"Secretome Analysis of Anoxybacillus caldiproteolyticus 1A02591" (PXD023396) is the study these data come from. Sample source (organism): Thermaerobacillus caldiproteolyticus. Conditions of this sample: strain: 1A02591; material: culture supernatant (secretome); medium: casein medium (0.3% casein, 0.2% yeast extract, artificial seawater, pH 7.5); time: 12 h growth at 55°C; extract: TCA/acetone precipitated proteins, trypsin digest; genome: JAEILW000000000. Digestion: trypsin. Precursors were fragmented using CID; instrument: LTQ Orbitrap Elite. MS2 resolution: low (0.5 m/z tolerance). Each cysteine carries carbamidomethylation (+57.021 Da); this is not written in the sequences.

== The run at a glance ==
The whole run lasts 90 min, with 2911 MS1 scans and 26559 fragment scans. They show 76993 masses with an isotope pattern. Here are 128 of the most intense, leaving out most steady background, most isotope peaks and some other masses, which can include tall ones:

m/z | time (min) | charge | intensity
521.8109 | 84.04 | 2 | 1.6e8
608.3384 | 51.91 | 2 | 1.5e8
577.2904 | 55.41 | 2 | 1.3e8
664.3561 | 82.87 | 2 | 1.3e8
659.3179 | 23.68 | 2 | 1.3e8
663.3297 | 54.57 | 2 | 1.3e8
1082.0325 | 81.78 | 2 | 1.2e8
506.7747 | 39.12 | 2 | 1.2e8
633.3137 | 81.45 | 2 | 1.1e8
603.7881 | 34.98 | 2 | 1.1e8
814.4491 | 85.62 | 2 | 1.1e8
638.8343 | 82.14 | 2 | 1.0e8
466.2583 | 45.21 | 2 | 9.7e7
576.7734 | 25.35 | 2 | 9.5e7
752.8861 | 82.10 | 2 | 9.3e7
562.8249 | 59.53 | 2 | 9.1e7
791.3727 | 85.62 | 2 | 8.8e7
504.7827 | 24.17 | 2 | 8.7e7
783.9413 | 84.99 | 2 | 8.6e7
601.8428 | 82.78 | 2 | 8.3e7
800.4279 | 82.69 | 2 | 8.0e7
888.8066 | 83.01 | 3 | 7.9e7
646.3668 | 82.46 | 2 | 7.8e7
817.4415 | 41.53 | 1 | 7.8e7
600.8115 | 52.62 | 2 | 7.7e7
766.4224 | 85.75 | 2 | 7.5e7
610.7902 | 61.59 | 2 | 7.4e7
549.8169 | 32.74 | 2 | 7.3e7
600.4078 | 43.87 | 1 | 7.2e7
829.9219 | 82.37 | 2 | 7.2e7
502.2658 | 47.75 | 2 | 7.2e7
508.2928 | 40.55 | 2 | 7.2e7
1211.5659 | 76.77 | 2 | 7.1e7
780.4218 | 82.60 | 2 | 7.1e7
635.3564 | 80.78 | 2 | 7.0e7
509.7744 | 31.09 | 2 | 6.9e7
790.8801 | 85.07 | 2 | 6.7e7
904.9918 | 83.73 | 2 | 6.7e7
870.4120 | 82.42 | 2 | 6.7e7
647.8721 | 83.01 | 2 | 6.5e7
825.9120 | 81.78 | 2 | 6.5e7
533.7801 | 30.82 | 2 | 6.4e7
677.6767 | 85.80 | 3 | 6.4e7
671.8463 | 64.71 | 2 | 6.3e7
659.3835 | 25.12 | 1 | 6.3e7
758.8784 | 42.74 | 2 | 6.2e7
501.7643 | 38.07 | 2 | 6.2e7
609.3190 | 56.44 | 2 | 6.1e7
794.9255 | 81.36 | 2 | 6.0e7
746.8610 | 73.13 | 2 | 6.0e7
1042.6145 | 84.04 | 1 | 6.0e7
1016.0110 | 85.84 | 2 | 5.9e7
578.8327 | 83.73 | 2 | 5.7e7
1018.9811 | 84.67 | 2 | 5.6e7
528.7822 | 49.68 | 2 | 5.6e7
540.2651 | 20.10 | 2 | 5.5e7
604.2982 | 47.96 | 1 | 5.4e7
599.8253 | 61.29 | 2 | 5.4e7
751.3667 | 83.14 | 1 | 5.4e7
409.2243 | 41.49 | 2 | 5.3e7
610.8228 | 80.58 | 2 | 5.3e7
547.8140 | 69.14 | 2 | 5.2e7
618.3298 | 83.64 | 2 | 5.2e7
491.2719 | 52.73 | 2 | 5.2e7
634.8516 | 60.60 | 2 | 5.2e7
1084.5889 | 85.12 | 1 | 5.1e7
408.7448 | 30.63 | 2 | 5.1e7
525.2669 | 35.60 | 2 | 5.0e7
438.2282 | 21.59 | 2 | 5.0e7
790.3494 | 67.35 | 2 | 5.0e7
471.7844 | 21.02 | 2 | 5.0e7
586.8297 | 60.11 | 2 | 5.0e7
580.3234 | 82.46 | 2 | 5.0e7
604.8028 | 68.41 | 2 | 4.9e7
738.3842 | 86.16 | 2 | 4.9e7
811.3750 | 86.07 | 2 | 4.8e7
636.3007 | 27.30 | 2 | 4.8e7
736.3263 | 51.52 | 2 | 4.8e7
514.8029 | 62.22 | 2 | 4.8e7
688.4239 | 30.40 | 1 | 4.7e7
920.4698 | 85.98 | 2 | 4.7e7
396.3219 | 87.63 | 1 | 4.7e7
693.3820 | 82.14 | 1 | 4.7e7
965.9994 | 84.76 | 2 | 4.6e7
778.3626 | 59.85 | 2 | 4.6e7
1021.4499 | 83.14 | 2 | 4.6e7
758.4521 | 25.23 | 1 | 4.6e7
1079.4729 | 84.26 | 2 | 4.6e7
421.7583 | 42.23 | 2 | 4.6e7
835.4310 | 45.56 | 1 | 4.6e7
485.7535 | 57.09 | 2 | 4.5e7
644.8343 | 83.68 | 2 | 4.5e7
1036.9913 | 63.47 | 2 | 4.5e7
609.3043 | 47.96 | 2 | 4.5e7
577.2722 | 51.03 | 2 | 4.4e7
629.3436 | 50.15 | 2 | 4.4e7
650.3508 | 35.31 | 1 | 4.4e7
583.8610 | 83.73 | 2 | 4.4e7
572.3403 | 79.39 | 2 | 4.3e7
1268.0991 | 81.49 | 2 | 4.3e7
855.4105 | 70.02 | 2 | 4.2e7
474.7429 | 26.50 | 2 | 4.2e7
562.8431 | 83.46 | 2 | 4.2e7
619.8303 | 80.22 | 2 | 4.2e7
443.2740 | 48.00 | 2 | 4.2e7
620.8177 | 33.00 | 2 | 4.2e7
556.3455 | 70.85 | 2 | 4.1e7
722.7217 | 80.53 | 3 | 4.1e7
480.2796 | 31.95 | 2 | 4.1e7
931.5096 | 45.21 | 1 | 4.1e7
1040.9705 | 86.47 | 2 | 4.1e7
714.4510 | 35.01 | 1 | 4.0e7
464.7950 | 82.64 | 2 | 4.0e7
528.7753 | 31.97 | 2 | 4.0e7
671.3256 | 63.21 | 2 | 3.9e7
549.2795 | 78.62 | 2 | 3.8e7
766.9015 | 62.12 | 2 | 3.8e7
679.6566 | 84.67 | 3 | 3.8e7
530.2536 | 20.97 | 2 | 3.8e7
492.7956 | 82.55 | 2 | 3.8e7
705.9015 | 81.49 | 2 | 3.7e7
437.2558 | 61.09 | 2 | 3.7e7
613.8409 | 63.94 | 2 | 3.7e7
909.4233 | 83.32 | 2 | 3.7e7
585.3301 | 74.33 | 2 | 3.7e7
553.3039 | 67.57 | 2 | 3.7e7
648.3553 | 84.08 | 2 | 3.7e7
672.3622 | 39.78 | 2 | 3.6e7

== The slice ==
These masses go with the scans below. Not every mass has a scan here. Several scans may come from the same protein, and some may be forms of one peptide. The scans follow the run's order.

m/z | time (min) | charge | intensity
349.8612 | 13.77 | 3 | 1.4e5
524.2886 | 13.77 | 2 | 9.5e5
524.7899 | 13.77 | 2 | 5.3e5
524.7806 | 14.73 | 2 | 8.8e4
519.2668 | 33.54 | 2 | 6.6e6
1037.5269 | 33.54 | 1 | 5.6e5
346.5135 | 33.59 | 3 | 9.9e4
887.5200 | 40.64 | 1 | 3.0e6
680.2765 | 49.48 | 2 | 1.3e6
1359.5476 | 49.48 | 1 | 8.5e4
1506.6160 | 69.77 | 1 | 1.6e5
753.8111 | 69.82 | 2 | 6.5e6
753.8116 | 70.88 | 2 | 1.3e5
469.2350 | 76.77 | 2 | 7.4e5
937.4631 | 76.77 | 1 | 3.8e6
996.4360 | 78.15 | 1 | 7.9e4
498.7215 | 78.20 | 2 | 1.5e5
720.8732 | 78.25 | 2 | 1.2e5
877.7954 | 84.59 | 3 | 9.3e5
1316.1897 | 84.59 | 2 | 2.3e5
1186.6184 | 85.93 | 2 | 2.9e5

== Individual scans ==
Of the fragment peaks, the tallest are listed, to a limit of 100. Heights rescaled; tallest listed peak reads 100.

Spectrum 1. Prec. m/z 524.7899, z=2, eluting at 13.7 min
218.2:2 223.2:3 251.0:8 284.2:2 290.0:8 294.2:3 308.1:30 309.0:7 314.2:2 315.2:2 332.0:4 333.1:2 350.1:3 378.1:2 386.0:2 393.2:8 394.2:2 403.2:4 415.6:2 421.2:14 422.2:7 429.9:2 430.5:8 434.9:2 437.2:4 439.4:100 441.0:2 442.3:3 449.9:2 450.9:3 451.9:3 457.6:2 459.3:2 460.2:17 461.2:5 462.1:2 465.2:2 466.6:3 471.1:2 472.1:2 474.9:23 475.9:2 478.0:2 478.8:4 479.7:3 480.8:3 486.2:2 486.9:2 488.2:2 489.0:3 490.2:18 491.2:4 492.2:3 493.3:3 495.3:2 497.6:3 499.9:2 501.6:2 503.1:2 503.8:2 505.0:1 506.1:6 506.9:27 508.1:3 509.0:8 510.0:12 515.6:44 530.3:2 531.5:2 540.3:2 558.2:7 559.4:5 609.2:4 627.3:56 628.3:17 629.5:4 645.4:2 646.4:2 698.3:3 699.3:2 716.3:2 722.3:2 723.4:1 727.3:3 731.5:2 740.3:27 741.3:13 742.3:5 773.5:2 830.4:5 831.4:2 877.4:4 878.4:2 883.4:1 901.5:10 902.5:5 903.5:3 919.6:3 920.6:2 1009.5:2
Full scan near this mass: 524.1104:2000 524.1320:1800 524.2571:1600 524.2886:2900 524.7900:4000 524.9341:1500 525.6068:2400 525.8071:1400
Explained peaks: 218.2 y2; 490.2 y5; 627.3 y6; 740.3 y7; 877.4 y8; 439.4 y8^2; 474.9 y9^2; 308.1 b3; 421.2 b4; 558.2 b5; 645.4 b6; 830.4 b8; 901.5 b9; 609.2 y6-H2O; 722.3 y7-H2O; 290.0 b3-H2O; 540.3 b5-H2O; 698.3 b7-H2O; 393.2 a4; 515.6 prec-H2O^2; 491.2 y5 iso1; 628.3 y6 iso1; 699.3 b7-H2O iso1; 741.3 y7 iso1; 831.4 b8 iso1; 878.4 y8 iso1; 902.5 b9 iso1
Best hit: VAHLHSANAK selected as M+1 [very high]

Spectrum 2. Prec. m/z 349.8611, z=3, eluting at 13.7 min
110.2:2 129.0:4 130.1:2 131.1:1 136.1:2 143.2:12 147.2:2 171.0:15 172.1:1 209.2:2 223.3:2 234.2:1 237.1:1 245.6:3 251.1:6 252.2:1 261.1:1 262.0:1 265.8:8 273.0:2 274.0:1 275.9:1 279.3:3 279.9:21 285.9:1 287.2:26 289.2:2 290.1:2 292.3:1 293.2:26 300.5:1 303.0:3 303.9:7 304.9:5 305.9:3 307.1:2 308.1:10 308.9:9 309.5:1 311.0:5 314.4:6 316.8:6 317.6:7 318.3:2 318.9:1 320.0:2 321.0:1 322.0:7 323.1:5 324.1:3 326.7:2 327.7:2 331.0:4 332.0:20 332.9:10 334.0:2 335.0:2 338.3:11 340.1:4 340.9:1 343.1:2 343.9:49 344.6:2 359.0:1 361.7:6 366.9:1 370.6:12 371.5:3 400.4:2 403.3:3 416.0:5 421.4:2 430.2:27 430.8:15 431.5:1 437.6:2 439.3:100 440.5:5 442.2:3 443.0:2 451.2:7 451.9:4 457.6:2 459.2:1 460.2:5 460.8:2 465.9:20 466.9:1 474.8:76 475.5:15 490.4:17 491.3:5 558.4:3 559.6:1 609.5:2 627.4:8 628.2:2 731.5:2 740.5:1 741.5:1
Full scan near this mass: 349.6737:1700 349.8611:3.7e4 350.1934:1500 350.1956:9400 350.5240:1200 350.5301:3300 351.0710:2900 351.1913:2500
Explained peaks: 332.0 y3; 490.4 y5; 245.6 y5^2; 370.6 y7^2; 439.3 y8^2; 293.2 y8^3; 474.8 y9^2; 171.0 b2; 308.1 b3; 558.4 b5; 279.9 b5^2; 451.2 b9^2; 430.2 y8-H2O^2; 465.9 y9-H2O^2; 143.2 a2; 343.9 prec-H2O^3; 491.3 y5 iso1; 559.6 b5 iso1
Best hit: VAHLHSANAK [very high]

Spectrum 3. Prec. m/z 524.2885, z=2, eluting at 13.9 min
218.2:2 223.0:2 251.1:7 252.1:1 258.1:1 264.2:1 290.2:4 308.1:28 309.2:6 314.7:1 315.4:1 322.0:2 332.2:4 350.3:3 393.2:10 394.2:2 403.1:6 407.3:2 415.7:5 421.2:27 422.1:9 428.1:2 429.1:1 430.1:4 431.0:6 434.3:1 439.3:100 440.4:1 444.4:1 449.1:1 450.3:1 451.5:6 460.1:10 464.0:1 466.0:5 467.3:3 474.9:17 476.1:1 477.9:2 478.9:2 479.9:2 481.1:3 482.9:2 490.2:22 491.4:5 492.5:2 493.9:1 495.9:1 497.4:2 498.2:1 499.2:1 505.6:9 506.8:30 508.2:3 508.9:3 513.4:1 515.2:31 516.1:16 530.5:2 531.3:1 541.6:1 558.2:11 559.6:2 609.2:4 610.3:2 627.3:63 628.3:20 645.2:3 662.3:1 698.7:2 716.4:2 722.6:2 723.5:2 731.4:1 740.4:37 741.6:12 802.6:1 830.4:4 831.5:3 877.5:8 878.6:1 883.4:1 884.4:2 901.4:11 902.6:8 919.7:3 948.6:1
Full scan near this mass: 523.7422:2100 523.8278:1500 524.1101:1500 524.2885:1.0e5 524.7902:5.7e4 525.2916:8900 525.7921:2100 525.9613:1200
The same neutral mass as scan 2, at another charge and at about the same time. The peaks in common include that scan's b3, b5, y3, y5, y8^2 and y9^2.
Explained peaks: 332.2 y3; 490.2 y5; 627.3 y6; 740.4 y7; 877.5 y8; 439.3 y8^2; 474.9 y9^2; 308.1 b3; 421.2 b4; 558.2 b5; 645.2 b6; 716.4 b7; 830.4 b8; 901.4 b9; 609.2 y6-H2O; 290.2 b3-H2O; 393.2 a4; 515.2 prec-H2O^2; 422.1 b4 iso1; 491.4 y5 iso1; 610.3 y6-H2O iso1; 628.3 y6 iso1; 831.5 b8 iso1; 878.6 y8 iso1; 902.6 b9 iso1
Best hit: VAHLHSANAK [very high]

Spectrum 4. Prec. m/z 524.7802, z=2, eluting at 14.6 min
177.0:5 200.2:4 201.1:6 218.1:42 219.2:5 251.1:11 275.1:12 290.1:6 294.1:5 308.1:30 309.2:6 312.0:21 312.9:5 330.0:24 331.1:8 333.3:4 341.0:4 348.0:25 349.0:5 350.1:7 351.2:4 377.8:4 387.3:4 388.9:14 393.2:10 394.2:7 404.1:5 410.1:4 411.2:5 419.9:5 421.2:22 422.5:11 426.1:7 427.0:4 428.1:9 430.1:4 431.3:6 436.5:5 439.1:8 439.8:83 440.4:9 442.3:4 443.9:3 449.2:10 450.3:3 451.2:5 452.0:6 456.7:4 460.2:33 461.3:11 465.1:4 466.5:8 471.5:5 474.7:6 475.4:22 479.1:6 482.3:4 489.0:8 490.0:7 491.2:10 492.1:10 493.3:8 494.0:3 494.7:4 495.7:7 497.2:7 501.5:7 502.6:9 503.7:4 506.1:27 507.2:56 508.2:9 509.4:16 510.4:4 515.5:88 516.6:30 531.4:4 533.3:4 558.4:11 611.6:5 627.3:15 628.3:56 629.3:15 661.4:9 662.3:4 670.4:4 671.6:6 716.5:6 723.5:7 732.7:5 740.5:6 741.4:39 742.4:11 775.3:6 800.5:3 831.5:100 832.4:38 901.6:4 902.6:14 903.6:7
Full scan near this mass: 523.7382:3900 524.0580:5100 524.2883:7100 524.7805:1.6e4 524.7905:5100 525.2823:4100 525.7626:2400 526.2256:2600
Against scan 3, the neutral mass is about 0.98 Da heavier. Shared peaks include that scan's b3, b4, b5 and y8^2.
Explained peaks: 218.1 y2; 333.3 y3; 491.2 y5; 628.3 y6; 741.4 y7; 439.8 y8^2; 475.4 y9^2; 308.1 b3; 421.2 b4; 558.4 b5; 831.5 b8; 902.6 b9; 200.2 y2-H2O; 290.1 b3-H2O; 627.3 b6-H2O; 393.2 a4; 515.5 prec-H2O^2; 629.3 y6 iso1; 742.4 y7 iso1; 832.4 b8 iso1; 903.6 b9 iso1
Best hit: VAHLHSAN[Deamidated]AK [very high]

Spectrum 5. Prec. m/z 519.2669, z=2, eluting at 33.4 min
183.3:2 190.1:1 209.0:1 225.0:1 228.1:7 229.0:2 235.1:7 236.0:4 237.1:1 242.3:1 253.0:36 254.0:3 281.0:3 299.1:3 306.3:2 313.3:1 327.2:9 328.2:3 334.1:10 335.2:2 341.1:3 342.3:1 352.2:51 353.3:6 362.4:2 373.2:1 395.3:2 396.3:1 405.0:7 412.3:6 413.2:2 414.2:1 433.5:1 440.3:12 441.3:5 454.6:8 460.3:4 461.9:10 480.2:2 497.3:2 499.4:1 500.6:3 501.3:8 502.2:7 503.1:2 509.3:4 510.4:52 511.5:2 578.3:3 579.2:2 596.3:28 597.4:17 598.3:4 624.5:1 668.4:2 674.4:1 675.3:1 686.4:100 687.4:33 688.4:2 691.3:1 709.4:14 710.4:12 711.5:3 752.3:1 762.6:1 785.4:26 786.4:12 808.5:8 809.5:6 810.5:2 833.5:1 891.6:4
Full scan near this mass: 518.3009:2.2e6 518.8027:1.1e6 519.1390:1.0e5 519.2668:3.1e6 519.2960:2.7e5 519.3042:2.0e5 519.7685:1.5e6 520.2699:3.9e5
Explained peaks: 460.3 y4; 686.4 y6; 785.4 y7; 461.9 y8^2; 253.0 b2; 352.2 b3; 578.3 b5; 891.6 b8; 235.1 b2-H2O; 334.1 b3-H2O; 510.4 prec-H2O^2; 353.3 b3 iso1; 687.4 y6 iso1; 786.4 y7 iso1
Best hit: DHVPELAEK [very high]

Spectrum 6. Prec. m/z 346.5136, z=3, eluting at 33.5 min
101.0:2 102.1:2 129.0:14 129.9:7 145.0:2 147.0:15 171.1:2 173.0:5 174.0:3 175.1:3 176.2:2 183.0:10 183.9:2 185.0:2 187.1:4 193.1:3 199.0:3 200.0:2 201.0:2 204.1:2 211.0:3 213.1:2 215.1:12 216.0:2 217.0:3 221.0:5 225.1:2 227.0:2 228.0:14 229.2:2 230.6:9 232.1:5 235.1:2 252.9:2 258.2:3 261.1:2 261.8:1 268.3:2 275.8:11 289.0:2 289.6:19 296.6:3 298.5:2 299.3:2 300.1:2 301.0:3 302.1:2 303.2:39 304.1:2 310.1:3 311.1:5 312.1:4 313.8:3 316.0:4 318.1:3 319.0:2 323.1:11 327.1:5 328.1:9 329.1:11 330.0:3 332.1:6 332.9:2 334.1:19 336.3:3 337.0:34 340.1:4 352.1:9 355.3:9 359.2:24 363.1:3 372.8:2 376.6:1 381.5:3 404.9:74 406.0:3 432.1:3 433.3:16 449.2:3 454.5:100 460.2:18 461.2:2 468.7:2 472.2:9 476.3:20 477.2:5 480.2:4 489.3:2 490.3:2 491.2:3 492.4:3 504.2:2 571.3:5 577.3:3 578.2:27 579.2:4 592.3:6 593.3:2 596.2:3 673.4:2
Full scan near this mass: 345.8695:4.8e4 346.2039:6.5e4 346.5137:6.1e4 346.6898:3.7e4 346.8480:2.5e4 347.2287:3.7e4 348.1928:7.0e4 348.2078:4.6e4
The same neutral mass as scan 5, in a different charge state and at about the same time. Shared peaks include scan 5's b3, b5 and y4.
Explained peaks: 147.0 y1; 460.2 y4; 230.6 y4^2; 352.1 b3; 449.2 b4; 578.2 b5; 289.6 b5^2; 129.0 y1-H2O; 329.1 y3-H2O; 334.1 b3-H2O; 337.0 b6-H2O^2; 461.2 y4 iso1; 579.2 b5 iso1
Best hit: DHVPELAEK [very high]

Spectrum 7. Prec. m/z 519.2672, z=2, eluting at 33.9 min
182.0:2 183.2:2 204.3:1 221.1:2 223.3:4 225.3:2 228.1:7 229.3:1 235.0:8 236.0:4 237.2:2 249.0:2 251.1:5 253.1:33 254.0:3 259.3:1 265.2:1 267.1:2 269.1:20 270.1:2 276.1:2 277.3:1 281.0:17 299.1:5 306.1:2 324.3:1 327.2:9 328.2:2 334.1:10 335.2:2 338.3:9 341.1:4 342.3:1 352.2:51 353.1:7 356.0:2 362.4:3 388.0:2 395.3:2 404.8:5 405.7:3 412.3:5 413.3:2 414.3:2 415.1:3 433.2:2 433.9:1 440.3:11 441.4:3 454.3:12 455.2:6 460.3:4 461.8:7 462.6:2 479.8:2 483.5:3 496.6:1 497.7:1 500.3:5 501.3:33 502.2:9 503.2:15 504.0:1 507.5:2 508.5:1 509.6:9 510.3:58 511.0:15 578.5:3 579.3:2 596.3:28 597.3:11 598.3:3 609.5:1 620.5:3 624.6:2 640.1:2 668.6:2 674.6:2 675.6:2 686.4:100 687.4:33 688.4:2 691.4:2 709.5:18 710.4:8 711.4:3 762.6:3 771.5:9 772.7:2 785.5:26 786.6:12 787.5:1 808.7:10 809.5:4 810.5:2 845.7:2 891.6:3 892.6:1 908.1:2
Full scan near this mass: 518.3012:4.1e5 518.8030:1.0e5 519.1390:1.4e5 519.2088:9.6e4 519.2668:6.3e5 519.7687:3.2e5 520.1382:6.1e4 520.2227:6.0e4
The same precursor as scan 5. Shared peaks include that scan's b2, b3, b8, y4, y6 and y7.
Explained peaks: 460.3 y4; 686.4 y6; 785.5 y7; 253.1 b2; 352.2 b3; 691.4 b6; 891.6 b8; 235.0 b2-H2O; 334.1 b3-H2O; 510.3 prec-H2O^2; 353.1 b3 iso1; 687.4 y6 iso1; 786.6 y7 iso1; 892.6 b8 iso1
Best hit: DHVPELAEK [very high]

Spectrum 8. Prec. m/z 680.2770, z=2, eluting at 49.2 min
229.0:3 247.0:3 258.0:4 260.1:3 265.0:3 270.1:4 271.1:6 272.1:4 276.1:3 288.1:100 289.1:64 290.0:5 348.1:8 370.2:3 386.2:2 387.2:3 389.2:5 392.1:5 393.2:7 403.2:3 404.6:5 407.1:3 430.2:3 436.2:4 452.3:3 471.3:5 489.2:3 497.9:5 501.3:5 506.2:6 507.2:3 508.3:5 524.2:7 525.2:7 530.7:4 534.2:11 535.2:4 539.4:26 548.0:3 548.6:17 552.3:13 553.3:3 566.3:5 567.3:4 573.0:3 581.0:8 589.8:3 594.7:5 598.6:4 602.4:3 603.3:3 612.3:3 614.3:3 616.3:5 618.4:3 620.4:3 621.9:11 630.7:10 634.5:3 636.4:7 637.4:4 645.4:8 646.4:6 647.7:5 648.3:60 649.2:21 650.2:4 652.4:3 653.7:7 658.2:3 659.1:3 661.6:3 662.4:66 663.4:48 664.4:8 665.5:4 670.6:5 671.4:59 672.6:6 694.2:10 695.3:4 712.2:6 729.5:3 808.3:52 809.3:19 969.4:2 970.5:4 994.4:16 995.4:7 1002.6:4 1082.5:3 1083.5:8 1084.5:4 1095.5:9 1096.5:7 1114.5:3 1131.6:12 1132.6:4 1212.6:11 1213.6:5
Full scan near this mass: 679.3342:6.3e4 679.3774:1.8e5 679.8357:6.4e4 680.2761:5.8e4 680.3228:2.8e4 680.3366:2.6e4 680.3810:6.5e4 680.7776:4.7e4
Explained peaks: 436.2 y3; 648.3 y5; 808.3 y6; 994.4 y7; 1095.5 y8; 548.6 y8^2; 552.3 b4; 712.2 b5; 539.4 y8-H2O^2; 694.2 b5-H2O; 524.2 a4; 534.2 b4-H2O or y4-NH3; 671.4 prec-H2O^2; 553.3 b4 iso1; 649.2 y5 iso1; 695.3 b5-H2O iso1; 995.4 y7 iso1; 1096.5 y8 iso1
Best hit: YTTWCPDCTR [very high]

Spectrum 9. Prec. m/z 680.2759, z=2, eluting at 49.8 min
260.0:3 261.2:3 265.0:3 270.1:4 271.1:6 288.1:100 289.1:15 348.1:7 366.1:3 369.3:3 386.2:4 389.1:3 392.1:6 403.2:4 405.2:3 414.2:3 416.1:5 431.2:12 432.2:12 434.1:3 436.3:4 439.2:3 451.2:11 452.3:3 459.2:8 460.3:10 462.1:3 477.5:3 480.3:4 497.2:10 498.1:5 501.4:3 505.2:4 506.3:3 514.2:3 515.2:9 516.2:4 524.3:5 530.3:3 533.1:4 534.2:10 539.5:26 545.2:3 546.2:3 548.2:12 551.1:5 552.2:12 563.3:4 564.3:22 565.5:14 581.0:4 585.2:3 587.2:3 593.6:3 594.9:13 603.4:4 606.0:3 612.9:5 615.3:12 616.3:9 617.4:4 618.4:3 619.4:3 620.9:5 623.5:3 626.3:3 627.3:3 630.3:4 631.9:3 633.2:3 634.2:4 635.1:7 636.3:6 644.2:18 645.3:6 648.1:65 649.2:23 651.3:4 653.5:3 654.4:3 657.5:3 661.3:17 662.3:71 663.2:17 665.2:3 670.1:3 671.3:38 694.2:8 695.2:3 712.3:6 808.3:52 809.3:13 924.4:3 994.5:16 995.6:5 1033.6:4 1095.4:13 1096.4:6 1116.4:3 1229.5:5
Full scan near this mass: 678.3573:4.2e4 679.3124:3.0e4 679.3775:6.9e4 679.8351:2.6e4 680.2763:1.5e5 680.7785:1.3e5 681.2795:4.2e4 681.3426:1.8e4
The same precursor as scan 8. Shared peaks include scan 8's b4, b5, y5, y6, y7, y8 and y8^2.
Explained peaks: 648.1 y5; 808.3 y6; 994.5 y7; 1095.4 y8; 548.2 y8^2; 366.1 b3; 552.2 b4; 712.3 b5; 809.3 b6; 924.4 b7; 630.3 y5-H2O; 348.1 b3-H2O; 694.2 b5-H2O; 524.3 a4; 534.2 b4-H2O or y4-NH3; 671.3 prec-H2O^2; 649.2 y5 iso1; 695.2 b5-H2O iso1; 995.6 y7 iso1; 1096.4 y8 iso1
Best hit: YTTWCPDCTR [very high]

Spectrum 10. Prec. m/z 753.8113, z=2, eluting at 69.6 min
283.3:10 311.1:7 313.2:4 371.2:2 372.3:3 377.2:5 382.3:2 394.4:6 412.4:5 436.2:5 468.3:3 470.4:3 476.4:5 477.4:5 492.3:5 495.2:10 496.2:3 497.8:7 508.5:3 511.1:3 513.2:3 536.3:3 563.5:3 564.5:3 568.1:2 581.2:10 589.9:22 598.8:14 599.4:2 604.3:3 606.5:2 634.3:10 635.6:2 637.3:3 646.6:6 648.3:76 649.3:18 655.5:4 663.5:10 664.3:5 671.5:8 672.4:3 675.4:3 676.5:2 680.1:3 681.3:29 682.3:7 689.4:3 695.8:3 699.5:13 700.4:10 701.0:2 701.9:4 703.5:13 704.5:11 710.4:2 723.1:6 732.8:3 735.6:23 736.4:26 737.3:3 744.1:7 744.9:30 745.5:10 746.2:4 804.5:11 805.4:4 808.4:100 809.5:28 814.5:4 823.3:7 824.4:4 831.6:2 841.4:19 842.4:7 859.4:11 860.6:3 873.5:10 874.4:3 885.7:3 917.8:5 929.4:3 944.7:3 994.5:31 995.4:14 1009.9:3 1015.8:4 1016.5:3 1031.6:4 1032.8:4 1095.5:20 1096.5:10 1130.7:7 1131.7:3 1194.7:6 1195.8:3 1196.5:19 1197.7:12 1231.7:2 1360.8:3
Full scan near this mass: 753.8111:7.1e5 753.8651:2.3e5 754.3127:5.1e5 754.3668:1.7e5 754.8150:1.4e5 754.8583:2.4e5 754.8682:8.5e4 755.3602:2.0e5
Compared with scan 8, this peptide measures about 147.07 Da heavier. The peaks in common include scan 8's y3, y5, y6, y7 and y8. Shifted by that mass: that scan's b5 to 859.4 (b6 here).
Explained peaks: 436.2 y3; 648.3 y5; 808.4 y6; 994.5 y7; 1095.5 y8; 1196.5 y9; 598.8 y9^2; 311.1 b2; 412.4 b3; 513.2 b4; 859.4 b6; 589.9 y9-H2O^2; 495.2 b4-H2O; 681.3 b5-H2O; 841.4 b6-H2O; 283.3 a2; 744.9 prec-H2O^2; 496.2 b4-H2O iso1; 649.3 y5 iso1; 682.3 b5-H2O iso1; 809.5 y6 iso1; 842.4 b6-H2O iso1; 995.4 y7 iso1; 1096.5 y8 iso1; 1197.7 y9 iso1
Best hit: FYTTWCPDCTR [very high]

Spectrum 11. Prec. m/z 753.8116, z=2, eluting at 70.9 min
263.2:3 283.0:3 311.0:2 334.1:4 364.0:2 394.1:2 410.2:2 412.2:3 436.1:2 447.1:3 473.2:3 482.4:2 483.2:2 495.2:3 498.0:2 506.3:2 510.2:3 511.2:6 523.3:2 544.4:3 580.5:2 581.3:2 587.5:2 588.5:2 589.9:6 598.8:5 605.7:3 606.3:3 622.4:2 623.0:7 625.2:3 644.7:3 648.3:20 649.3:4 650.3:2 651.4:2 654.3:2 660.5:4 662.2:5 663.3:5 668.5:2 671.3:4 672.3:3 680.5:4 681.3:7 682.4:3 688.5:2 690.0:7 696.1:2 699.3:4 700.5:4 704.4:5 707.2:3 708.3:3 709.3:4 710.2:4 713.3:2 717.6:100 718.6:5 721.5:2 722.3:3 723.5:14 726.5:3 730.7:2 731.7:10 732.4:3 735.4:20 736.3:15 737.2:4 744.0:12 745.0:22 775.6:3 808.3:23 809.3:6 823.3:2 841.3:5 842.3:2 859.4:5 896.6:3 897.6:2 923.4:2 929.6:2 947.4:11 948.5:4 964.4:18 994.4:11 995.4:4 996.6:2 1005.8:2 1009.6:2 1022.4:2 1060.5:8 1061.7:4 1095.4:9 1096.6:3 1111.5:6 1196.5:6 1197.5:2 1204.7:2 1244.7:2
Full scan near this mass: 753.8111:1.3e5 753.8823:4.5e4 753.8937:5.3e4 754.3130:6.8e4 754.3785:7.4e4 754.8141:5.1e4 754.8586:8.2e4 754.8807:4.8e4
The same precursor as scan 10. Shared peaks include scan 10's b3, b6, y3, y5, y6, y7, y8 and y9.
Explained peaks: 436.1 y3; 648.3 y5; 808.3 y6; 994.4 y7; 1095.4 y8; 1196.5 y9; 412.2 b3; 699.3 b5; 859.4 b6; 394.1 b3-H2O; 495.2 b4-H2O; 681.3 b5-H2O; 841.3 b6-H2O; 745.0 prec-H2O^2; 649.3 y5 iso1; 682.4 b5-H2O iso1; 809.3 y6 iso1; 842.3 b6-H2O iso1; 995.4 y7 iso1; 1096.6 y8 iso1; 1197.5 y9 iso1
Best hit: FYTTWCPDCTR [very high]

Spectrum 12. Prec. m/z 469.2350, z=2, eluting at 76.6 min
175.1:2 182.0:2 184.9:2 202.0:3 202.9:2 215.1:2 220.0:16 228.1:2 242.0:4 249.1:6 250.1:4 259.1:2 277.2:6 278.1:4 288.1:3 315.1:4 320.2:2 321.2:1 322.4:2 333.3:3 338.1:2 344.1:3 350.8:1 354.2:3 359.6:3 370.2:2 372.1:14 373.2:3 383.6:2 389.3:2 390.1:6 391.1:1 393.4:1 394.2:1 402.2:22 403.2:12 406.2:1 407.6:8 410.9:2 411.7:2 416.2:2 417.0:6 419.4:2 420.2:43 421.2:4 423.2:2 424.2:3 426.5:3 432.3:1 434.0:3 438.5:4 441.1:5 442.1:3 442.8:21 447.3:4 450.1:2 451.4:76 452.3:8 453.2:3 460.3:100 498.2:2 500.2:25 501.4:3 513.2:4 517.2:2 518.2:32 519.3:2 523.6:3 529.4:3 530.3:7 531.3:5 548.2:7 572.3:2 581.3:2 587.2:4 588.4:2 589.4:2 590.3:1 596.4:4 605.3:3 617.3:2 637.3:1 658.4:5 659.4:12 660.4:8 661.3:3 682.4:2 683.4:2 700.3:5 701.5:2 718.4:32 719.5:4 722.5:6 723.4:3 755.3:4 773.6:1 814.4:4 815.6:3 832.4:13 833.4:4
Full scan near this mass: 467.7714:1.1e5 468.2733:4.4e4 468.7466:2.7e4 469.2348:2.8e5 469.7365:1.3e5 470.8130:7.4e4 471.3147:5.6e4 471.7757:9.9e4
Explained peaks: 220.0 y2; 420.2 y4; 548.2 y5; 390.1 b3; 518.2 b4; 605.3 b5; 718.4 b6; 832.4 b7; 202.0 y2-H2O; 402.2 y4-H2O; 530.3 y5-H2O; 372.1 b3-H2O; 500.2 b4-H2O; 587.2 b5-H2O; 700.3 b6-H2O; 814.4 b7-H2O; 249.1 a2; 460.3 prec-H2O^2; 373.2 b3-H2O iso1; 391.1 b3 iso1; 421.2 y4 iso1; 501.4 b4-H2O iso1; 519.3 b4 iso1; 588.4 b5-H2O iso1; 701.5 b6-H2O iso1; 719.5 b6 iso1; 833.4 b7 iso1
Best hit: EFLQSLNS [very high]

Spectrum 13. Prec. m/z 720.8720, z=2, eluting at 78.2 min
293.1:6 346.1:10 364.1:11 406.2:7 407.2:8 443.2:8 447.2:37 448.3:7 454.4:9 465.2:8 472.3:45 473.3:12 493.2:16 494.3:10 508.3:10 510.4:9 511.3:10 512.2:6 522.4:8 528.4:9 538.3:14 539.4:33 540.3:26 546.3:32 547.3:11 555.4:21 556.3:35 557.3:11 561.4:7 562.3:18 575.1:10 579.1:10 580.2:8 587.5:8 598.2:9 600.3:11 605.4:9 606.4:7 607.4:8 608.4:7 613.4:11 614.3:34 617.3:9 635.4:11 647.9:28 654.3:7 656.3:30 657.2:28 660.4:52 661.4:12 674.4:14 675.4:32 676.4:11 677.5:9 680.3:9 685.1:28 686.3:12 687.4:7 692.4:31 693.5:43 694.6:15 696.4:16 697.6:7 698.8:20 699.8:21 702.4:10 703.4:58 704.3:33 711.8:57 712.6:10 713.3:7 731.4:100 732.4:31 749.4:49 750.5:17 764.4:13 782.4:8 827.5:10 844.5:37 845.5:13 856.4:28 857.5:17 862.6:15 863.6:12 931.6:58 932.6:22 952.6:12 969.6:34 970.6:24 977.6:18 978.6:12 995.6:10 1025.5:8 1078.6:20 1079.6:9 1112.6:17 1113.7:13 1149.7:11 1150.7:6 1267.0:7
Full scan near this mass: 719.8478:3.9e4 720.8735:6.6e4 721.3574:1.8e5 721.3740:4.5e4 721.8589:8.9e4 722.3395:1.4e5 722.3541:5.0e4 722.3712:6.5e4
Explained peaks: 472.3 y4; 635.4 y5; 692.4 y6; 749.4 y7; 862.6 y8; 1025.5 y9; 1112.6 y10; 613.4 y11^2; 969.6 b9; 561.4 b5-H2O; 562.3 b5-NH3; 731.4 b7-H2O; 674.4 b6-H2O or y6-H2O; 675.4 b6-NH3 or y6-NH3; 711.8 prec-H2O^2; 473.3 y4 iso1; 732.4 b7-H2O iso1; 750.5 y7 iso1; 970.6 b9 iso1; 1113.7 y10 iso1
Best hit: NTLSYLGGYPEVK [very high]

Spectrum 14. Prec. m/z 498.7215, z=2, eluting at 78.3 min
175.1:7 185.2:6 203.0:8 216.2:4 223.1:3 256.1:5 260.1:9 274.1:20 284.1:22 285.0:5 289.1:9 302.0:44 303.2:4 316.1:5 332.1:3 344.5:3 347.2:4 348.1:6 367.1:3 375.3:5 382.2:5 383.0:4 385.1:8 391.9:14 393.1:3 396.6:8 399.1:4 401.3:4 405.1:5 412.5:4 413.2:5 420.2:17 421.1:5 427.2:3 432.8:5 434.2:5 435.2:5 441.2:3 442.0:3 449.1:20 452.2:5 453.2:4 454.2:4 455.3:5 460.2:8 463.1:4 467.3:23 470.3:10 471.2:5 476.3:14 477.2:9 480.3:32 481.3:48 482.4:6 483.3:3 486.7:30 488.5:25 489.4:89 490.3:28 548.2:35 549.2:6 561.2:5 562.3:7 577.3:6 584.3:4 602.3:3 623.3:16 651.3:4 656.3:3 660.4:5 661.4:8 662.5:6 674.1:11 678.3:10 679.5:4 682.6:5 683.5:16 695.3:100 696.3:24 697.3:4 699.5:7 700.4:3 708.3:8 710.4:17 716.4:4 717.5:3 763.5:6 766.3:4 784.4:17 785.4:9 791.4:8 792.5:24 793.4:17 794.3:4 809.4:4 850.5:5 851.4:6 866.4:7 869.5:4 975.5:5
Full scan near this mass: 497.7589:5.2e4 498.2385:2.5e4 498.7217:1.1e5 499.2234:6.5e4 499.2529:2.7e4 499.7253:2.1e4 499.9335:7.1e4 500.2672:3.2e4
Explained peaks: 175.1 y1; 289.1 y2; 420.2 y3; 548.2 y4; 695.3 y5; 302.0 b2; 449.1 b3; 577.3 b4; 708.3 b5; 678.3 y5-NH3; 284.1 b2-H2O; 274.1 a2; 489.4 prec-H2O^2; 679.5 y5-NH3 iso1; 696.3 y5 iso1
Best hit: DWFQMNR [very high]

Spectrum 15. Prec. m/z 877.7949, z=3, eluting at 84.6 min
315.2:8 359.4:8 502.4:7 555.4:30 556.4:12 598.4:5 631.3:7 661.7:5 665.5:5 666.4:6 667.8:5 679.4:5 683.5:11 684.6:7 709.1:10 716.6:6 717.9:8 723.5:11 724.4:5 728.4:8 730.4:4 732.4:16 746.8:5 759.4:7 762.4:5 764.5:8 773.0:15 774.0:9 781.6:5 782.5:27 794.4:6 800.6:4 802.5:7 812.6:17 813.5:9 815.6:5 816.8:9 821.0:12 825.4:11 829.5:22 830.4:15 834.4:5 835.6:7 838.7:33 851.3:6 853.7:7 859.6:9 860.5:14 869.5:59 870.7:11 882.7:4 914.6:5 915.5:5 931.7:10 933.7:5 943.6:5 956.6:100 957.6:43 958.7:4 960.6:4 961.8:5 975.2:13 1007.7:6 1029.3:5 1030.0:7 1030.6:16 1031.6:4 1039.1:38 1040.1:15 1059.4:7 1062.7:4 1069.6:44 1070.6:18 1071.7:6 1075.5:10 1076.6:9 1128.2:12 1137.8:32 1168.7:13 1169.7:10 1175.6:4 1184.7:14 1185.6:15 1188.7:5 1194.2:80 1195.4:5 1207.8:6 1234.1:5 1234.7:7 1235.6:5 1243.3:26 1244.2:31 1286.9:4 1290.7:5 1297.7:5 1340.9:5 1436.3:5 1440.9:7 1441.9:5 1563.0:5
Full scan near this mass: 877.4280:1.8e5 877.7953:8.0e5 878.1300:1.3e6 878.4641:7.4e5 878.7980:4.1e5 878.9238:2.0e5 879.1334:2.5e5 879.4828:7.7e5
Explained peaks: 359.4 y3; 555.4 y5; 683.5 y6; 812.6 y7; 869.5 y8; 956.6 y9; 1069.6 y10; 1168.7 y11; 1297.7 y12; 915.5 y16^2; 502.4 b4; 802.5 b7; 667.8 b11^2; 732.4 b12^2; 838.7 b14^2; 975.2 b17^2; 1039.1 b18^2; 1243.3 b22^2; 665.5 y6-H2O; 666.4 y6-NH3; 723.5 b12-H2O^2; 773.0 b13-H2O^2; 829.5 b14-H2O^2; 1128.2 b20-H2O^2; 1184.7 b21-H2O^2; 556.4 y5 iso1; 813.5 y7 iso1; 870.7 y8 iso1; 957.6 y9 iso1; 1070.6 y10 iso1; 1169.7 y11 iso1
Best hit: MKELQTAEQFQEVISGEQPVIVK [very high]

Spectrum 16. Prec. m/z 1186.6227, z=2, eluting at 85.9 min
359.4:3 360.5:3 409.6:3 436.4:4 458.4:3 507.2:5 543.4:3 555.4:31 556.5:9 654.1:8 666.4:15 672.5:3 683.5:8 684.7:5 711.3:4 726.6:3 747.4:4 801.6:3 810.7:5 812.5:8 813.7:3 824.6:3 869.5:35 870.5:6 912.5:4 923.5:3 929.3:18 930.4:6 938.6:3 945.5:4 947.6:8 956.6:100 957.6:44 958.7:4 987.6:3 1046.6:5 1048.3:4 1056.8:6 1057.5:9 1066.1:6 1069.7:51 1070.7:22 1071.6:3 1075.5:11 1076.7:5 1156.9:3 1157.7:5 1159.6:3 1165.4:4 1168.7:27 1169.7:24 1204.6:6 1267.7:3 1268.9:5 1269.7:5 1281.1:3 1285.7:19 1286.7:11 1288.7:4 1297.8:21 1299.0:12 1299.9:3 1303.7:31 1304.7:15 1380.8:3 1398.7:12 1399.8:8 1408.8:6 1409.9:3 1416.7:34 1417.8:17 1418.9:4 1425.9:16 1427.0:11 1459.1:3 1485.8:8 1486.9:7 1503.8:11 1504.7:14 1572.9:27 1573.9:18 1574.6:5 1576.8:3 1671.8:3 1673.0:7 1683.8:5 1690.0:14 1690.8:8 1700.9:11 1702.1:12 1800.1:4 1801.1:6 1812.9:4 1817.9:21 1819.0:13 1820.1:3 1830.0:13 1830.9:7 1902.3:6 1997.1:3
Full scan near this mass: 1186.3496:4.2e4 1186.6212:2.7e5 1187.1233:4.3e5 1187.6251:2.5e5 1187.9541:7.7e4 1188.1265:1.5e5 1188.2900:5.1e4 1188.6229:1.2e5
Relative to scan 15, this peptide measures about 259.13 Da lighter. Recurring here: that scan's y5, y6, y7, y8, y9, y10, y11 and y12. Shifted by that mass: scan 15's b7 to 543.4 (b5 here).
Explained peaks: 359.4 y3; 458.4 y4; 555.4 y5; 683.5 y6; 812.5 y7; 869.5 y8; 956.6 y9; 1069.7 y10; 1168.7 y11; 1297.8 y12; 1425.9 y13; 1572.9 y14; 1700.9 y15; 1830.0 y16; 543.4 b5; 947.6 b8; 1075.5 b9; 1204.6 b10; 1303.7 b11; 1416.7 b12; 1503.8 b13; 1690.0 b15; 1817.9 b16; 666.4 y6-NH3; 938.6 y9-H2O; 1408.8 y13-NH3; 1683.8 y15-NH3; 1812.9 y16-NH3; 1057.5 b9-H2O; 1285.7 b11-H2O; 1398.7 b12-H2O; 1485.8 b13-H2O; 1671.8 b15-H2O; 1997.1 b18-NH3; 556.5 y5 iso1; 813.7 y7 iso1; 870.5 y8 iso1; 957.6 y9 iso1; 1070.7 y10 iso1; 1076.7 b9 iso1; 1169.7 y11 iso1; 1299.0 y12 iso1; 1304.7 b11 iso1; 1409.9 y13-NH3 iso1; 1417.8 b12 iso1; 1427.0 y13 iso1; 1573.9 y14 iso1; 1690.8 b15 iso1; 1819.0 b16 iso1; 1830.9 y16 iso1
Best hit: ELQTAEQFQEVISGEQPVIVK [very high]

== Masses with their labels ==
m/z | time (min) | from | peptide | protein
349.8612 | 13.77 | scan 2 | VAHLHSANAK | Thioredoxin (A0A7W0BXW1)
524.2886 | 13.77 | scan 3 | VAHLHSANAK | Thioredoxin (A0A7W0BXW1)
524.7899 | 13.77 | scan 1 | VAHLHSANAK selected as M+1 | Thioredoxin (A0A7W0BXW1)
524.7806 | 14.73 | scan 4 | VAHLHSAN[Deamidated]AK | Thioredoxin (A0A7W0BXW1)
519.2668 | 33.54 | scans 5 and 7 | DHVPELAEK | Thioredoxin (A0A7W0BXW1)
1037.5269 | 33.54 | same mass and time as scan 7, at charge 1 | DHVPELAEK | Thioredoxin (A0A7W0BXW1)
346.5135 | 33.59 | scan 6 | DHVPELAEK | Thioredoxin (A0A7W0BXW1)
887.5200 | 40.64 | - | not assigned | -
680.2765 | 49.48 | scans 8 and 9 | YTTWCPDCTR | Thioredoxin (A0A7W0BXW1)
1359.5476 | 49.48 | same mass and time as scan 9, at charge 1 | YTTWCPDCTR | Thioredoxin (A0A7W0BXW1)
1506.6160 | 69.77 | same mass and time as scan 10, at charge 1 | FYTTWCPDCTR | Thioredoxin (A0A7W0BXW1)
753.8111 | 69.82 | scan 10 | FYTTWCPDCTR | Thioredoxin (A0A7W0BXW1)
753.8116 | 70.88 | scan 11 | FYTTWCPDCTR | Thioredoxin (A0A7W0BXW1)
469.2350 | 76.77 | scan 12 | EFLQSLNS | Thioredoxin (A0A7W0BXW1)
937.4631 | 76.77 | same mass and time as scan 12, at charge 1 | EFLQSLNS | Thioredoxin (A0A7W0BXW1)
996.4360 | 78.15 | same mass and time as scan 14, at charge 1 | DWFQMNR | Thioredoxin (A0A7W0BXW1)
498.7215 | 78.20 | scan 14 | DWFQMNR | Thioredoxin (A0A7W0BXW1)
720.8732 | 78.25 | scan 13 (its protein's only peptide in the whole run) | NTLSYLGGYPEVK | Peptidase (A0A7W0BXB6) (rests on one peptide)
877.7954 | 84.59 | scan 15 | MKELQTAEQFQEVISGEQPVIVK | Thioredoxin (A0A7W0BXW1)
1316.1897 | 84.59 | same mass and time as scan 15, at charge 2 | MKELQTAEQFQEVISGEQPVIVK | Thioredoxin (A0A7W0BXW1)
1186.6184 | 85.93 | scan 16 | ELQTAEQFQEVISGEQPVIVK | Thioredoxin (A0A7W0BXW1)

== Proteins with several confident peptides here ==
- Scans 1, 2, 3, 4, 5, 6, 7, 8, 9, 10, 11, 12, 14, 15 and 16: 8 peptides of Thioredoxin (HNR31_001742, A0A7W0BXW1, Thermaerobacillus caldiproteolyticus). These scans cover residues 1-34, 50-65, 83-92 and 99-106 of its 106 residues.